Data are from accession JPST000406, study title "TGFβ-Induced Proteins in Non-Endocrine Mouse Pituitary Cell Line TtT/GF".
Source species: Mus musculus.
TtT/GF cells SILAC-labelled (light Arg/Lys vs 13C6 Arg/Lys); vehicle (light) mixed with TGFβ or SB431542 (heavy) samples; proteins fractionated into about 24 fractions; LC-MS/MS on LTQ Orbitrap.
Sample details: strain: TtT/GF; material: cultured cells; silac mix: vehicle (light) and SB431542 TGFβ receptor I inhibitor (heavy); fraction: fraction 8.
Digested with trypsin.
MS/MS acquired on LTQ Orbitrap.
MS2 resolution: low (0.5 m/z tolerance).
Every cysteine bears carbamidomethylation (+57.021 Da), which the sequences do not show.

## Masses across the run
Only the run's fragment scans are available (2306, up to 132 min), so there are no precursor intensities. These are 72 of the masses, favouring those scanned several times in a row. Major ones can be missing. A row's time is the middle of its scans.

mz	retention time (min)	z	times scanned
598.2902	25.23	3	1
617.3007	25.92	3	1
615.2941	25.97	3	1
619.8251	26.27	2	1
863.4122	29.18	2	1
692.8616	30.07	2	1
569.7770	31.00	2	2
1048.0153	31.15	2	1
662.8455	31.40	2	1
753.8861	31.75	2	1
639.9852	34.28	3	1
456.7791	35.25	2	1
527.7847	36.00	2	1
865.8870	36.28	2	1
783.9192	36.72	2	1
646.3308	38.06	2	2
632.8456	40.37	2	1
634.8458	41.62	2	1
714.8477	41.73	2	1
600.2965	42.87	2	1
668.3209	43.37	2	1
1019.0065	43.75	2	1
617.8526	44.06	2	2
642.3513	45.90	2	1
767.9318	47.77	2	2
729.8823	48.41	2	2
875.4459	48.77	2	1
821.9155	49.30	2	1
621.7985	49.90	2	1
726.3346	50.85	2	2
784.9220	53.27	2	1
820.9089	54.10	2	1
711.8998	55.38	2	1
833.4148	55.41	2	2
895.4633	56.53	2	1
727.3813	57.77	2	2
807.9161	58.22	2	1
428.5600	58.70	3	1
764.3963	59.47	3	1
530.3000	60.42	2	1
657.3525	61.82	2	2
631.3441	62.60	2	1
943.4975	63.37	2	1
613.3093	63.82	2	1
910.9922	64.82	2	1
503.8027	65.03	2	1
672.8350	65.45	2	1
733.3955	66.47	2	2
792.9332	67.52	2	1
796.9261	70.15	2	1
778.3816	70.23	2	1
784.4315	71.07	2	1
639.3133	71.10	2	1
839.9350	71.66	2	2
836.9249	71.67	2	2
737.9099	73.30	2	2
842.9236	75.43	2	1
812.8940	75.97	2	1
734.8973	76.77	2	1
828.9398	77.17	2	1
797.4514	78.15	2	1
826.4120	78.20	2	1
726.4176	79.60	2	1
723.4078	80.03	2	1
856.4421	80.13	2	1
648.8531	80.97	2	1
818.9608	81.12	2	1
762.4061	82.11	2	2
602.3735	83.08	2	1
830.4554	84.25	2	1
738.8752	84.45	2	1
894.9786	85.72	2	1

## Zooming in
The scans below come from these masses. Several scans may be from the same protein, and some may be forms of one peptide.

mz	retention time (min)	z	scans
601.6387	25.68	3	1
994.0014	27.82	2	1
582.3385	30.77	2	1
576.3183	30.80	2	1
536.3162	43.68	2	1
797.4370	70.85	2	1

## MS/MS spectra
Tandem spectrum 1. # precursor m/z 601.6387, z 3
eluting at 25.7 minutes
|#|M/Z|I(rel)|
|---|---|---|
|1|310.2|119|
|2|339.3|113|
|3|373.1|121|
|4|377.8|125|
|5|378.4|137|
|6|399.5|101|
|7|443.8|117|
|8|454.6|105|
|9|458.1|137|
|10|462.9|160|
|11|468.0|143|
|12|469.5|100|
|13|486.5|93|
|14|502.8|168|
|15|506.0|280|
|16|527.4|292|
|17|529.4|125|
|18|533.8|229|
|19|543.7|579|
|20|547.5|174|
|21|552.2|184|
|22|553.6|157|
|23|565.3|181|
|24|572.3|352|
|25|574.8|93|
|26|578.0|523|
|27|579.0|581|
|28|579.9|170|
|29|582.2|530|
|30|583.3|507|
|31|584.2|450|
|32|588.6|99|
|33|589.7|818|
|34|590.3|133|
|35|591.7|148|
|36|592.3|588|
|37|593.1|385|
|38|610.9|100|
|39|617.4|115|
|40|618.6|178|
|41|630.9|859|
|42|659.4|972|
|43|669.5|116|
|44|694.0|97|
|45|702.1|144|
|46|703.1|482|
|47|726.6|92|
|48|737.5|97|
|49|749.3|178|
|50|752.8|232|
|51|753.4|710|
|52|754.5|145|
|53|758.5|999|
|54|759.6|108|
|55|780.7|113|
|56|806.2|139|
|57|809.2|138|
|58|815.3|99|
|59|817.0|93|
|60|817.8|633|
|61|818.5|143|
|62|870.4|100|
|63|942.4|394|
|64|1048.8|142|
Annotation:
378.4,y7++
533.8,y10++
582.2,y11++
593.1,b12++
630.9,y12++
659.4,y13++
703.1,y14++
737.5,b8+ or y7-H2O+
753.4,y15++
817.8,y16++
870.4,y8+
Top hit: APETSGPPPVDHPPPSSK[+6.0201] [almost certain]
Source protein: Steroid receptor RNA activator 1 (Sra1, Q80VJ2)

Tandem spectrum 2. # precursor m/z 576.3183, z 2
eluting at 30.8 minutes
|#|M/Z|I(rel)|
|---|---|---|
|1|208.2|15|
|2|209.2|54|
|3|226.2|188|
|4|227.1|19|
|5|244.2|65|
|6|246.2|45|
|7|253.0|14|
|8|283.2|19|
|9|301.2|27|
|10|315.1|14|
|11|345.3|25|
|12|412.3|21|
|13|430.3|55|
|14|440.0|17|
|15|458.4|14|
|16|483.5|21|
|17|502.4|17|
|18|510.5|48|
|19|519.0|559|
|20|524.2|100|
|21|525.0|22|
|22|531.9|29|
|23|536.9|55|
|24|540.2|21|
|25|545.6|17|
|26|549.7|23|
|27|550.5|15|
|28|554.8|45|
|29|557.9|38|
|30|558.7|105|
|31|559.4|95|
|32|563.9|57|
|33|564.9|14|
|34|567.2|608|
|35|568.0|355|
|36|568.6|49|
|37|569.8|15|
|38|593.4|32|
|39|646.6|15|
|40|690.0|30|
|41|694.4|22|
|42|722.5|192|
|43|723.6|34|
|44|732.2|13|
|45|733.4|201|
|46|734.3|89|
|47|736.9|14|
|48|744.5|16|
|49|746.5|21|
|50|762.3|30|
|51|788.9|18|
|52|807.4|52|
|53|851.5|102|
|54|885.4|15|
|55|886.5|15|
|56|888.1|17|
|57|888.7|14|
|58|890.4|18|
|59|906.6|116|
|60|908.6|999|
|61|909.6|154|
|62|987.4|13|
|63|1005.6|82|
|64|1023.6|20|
Annotation:
226.2,b2-H2O+
244.2,b2+
246.2,y2+
301.2,b3+
345.3,y3+
412.3,b4-H2O+
430.3,b4+
458.4,y4+
519.0,y9++
559.4,y5+
567.2,precursor-H2O++
593.4,b5+
694.4,b6+
722.5,y6+
723.6,y6+ isotope
807.4,b7+
851.5,y7+
906.6,b8+
908.6,y8+
909.6,y8+ isotope
1005.6,b9+
Top hit: DKGEYTLVVK [almost certain]
Source protein: Filamin-A (Flna, Q8BTM8)

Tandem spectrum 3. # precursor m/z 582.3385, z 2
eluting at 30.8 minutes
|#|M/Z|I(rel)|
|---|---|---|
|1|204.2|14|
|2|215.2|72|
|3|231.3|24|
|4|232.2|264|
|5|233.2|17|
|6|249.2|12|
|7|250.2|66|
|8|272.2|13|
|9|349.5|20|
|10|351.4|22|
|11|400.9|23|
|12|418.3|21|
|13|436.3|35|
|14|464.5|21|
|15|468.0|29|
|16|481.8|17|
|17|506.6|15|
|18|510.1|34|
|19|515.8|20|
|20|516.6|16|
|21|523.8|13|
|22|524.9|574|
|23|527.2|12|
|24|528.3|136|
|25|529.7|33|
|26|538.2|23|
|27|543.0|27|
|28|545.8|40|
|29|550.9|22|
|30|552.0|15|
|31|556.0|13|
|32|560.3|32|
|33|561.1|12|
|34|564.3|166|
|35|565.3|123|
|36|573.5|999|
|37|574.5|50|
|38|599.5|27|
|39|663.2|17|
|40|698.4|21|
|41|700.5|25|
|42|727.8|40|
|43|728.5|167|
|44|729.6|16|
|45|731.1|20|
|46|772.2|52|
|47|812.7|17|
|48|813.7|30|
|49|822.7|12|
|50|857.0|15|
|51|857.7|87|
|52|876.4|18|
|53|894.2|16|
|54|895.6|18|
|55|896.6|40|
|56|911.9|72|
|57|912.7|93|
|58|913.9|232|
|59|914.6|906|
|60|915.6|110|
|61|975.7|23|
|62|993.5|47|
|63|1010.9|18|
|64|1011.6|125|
Annotation:
232.2,b2-H2O+
250.2,b2+
351.4,y3+
418.3,b4-H2O+
436.3,b4+
464.5,y4+
524.9,y9++
573.5,precursor-H2O++
599.5,b5+
700.5,b6+
728.5,y6+
729.6,y6+ isotope
857.7,y7+
896.6,y8-H2O+
912.7,b8+
914.6,y8+
915.6,y8+ isotope
993.5,b9-H2O+
1011.6,b9+
Top hit: DK[+6.0201]GEYTLVVK[+6.0201] [almost certain]
Source protein: Filamin-A (Flna, Q8BTM8)

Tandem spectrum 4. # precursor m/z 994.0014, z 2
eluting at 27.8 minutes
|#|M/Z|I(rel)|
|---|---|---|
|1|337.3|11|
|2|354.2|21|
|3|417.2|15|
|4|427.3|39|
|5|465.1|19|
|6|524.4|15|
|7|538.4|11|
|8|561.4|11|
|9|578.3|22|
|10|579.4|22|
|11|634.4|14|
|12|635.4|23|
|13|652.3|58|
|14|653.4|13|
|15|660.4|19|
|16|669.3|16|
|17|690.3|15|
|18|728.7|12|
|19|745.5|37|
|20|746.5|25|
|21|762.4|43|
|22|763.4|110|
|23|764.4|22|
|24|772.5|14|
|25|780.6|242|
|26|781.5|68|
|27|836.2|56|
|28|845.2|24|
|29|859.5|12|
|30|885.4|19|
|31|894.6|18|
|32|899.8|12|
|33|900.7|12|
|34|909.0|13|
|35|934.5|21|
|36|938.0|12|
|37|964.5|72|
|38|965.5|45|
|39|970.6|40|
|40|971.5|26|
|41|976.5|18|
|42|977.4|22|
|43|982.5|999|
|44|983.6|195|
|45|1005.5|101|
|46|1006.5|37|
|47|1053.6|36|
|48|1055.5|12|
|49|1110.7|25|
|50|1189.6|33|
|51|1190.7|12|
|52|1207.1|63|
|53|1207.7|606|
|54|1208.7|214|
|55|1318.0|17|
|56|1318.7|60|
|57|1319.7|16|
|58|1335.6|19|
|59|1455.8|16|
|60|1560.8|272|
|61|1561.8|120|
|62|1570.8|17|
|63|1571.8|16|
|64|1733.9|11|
Annotation:
427.3,b4+
524.4,b5+
634.4,b6-H2O+
635.4,b6-NH3+
652.3,b6+
653.4,b6+ isotope
762.4,b7-H2O+
763.4,b7-NH3+
764.4,b7-NH3+ isotope
780.6,b7+
781.5,b7+ isotope
836.2,y15-H2O++
845.2,y15++
859.5,b8-H2O+
885.4,y7+
934.5,b9+
964.5,y8-H2O+
982.5,y8+
983.6,y8+ isotope
1005.5,b10+
1006.5,b10+ isotope
1053.6,y9+
1110.7,y10+
1189.6,y11-H2O+
1207.7,y11+
1208.7,y11+ isotope
1318.7,y12-NH3+
1319.7,y12-NH3+ isotope
1455.8,b14+
1560.8,y14+
1561.8,y14+ isotope
1570.8,b15+
1571.8,b15+ isotope
Top hit: IGQQPQQPGAPPQQDYTK[+6.0201] [almost certain]
Source protein: Far upstream element-binding protein 2 (Khsrp, Q3U0V1)

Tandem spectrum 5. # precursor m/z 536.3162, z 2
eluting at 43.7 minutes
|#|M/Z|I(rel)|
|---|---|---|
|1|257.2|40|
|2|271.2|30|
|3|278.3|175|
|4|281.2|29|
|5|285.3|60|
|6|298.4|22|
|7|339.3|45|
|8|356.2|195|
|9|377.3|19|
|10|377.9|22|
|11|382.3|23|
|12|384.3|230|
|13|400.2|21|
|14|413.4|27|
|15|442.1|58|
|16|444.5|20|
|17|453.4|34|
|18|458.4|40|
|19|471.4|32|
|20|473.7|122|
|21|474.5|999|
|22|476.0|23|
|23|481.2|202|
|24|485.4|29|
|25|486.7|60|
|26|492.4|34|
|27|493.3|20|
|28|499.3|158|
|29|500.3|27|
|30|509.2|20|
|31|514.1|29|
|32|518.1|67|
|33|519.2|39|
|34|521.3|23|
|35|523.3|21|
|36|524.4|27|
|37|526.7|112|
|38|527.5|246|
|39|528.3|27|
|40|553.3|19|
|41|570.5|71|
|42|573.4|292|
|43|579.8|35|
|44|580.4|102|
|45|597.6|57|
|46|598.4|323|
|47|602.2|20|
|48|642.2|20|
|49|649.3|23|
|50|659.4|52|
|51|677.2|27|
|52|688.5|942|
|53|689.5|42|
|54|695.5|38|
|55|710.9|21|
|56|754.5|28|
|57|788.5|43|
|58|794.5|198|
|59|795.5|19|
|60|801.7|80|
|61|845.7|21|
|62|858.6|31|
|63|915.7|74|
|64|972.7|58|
Annotation:
271.2,b4+
278.3,y2+
377.3,y3+
384.3,b5+
474.5,y4+
481.2,b6-H2O+
499.3,b6+
500.3,b6+ isotope
527.5,precursor-H2O++
573.4,y5+
580.4,b7-H2O+
598.4,b7+
688.5,y6+
689.5,y6+ isotope
695.5,b8+
794.5,b9+
795.5,b9+ isotope
801.7,y7+
858.6,y8+
915.7,y9+
972.7,y10+
Top hit: VGGGIDVPVPR[+6.0201] [almost certain]
Source protein: Far upstream element-binding protein 2 (Khsrp, Q3U0V1)

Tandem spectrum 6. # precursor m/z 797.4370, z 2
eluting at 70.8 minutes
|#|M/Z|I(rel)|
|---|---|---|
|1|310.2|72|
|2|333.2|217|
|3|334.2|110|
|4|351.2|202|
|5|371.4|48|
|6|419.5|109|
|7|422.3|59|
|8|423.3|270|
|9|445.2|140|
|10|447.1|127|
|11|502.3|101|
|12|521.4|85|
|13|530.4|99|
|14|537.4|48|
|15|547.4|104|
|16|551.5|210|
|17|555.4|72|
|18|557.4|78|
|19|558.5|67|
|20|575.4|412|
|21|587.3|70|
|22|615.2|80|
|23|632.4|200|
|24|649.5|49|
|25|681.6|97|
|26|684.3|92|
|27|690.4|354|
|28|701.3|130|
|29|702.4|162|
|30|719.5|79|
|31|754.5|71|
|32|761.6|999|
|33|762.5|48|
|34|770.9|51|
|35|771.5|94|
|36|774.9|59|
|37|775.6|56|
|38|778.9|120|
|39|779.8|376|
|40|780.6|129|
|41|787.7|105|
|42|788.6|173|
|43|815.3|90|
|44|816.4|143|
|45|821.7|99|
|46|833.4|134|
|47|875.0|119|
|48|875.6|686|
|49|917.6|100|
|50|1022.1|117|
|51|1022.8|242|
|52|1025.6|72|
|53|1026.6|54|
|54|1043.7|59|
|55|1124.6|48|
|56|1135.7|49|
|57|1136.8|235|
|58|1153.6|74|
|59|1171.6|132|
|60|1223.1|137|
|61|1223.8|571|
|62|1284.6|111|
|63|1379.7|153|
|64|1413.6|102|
Annotation:
310.2,y2+
371.4,b4+
423.3,y3+
551.5,y4+
555.4,b6-NH3+
681.6,y12-H2O++
690.4,y12++
702.4,b7-NH3+
719.5,b7+
761.6,y6+
762.5,y6+ isotope
788.6,precursor-H2O++
816.4,b8-NH3+
833.4,b8+
875.6,y7+
1022.8,y8+
1025.6,b10-H2O+
1043.7,b10+
1136.8,y9+
1153.6,b11-H2O+
1171.6,b11+
1223.8,y10+
1284.6,b12+
1379.7,y12+
1413.6,b13+
Top hit: TIGVSNFNPLQIER[+6.0201] [almost certain]
Source protein: Aldo-keto reductase family 1 member B1 (Akr1b1, P45376)

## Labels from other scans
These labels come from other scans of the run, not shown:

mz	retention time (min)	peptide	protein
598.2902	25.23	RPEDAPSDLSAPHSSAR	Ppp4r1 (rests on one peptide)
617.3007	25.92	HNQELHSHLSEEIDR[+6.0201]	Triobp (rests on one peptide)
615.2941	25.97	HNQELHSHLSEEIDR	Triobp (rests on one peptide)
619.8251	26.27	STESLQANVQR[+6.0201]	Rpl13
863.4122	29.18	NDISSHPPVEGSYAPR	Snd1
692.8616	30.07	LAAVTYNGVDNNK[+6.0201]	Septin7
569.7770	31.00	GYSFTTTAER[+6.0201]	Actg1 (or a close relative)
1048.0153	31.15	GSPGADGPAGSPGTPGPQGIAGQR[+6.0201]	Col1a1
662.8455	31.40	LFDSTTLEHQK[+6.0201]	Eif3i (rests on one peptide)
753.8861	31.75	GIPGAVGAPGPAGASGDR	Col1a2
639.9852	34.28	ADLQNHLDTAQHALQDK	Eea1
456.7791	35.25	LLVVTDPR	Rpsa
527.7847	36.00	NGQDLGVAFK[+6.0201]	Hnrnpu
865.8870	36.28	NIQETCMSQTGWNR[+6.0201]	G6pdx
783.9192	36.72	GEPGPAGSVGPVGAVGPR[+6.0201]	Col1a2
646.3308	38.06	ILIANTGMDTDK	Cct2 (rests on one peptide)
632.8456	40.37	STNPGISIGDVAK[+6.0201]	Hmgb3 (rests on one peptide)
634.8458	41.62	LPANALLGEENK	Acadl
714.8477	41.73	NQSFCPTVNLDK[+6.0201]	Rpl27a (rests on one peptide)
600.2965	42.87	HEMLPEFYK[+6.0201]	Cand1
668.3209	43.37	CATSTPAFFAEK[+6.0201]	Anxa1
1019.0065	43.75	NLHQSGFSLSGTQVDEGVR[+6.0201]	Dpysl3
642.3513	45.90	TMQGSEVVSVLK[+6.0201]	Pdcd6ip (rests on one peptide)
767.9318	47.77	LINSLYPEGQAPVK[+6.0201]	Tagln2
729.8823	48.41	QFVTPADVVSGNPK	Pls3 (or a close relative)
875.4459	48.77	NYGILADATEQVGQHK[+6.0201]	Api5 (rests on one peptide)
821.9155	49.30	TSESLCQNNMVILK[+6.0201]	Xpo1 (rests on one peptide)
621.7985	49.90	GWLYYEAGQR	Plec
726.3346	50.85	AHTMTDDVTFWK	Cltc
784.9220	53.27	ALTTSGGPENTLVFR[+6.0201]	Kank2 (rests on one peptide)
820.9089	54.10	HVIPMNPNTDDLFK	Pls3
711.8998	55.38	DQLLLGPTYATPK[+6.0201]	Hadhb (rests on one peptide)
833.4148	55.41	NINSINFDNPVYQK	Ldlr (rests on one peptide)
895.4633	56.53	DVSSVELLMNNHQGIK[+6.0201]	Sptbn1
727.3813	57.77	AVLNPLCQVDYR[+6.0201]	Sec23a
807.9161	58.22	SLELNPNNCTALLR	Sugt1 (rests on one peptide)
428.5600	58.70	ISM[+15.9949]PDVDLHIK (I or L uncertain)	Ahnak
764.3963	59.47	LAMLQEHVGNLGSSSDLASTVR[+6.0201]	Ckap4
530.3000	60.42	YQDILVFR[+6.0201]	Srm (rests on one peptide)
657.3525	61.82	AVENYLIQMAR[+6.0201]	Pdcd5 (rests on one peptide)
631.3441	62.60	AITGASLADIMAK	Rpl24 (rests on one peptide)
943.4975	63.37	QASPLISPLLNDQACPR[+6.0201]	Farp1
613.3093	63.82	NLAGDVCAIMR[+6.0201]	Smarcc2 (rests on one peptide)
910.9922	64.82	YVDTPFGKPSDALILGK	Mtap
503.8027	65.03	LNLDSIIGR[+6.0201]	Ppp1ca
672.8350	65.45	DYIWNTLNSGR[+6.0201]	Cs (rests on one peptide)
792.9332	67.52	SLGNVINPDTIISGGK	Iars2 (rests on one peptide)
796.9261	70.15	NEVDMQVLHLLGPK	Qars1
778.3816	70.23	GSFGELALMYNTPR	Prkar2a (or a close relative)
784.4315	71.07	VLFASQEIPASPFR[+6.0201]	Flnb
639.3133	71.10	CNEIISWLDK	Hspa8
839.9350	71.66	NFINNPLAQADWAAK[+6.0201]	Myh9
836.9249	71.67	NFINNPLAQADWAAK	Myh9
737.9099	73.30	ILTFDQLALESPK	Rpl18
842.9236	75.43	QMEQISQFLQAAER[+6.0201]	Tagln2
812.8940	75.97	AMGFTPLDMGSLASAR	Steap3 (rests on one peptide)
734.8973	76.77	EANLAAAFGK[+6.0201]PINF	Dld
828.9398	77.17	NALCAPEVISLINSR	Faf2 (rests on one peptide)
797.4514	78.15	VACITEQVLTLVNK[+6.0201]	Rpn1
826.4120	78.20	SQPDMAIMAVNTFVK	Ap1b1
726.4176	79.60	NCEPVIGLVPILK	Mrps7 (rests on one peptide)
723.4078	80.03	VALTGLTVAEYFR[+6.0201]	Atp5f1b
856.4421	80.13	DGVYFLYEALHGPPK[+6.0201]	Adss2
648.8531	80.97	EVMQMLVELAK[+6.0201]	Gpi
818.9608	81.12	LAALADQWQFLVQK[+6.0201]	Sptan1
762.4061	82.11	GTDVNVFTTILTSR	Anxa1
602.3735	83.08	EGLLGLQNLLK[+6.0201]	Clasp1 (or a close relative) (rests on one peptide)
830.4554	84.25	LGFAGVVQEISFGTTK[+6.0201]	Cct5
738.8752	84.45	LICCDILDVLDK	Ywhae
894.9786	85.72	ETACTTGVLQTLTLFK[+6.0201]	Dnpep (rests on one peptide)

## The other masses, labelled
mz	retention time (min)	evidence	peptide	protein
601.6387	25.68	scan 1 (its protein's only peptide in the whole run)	APETSGPPPVDHPPPSSK[+6.0201]	Sra1 (rests on one peptide)
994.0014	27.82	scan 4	IGQQPQQPGAPPQQDYTK[+6.0201]	Khsrp
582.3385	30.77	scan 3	DK[+6.0201]GEYTLVVK[+6.0201]	Flna
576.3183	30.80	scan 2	DKGEYTLVVK	Flna
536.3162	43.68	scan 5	VGGGIDVPVPR[+6.0201]	Khsrp
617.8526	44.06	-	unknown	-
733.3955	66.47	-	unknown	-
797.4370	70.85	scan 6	TIGVSNFNPLQIER[+6.0201]	Akr1b1

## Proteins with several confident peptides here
- Scans 4 and 5: 2 peptides of Far upstream element-binding protein 2 (Khsrp, Q3U0V1). These scans cover residues 322-332 and 630-647 of its 748 residues.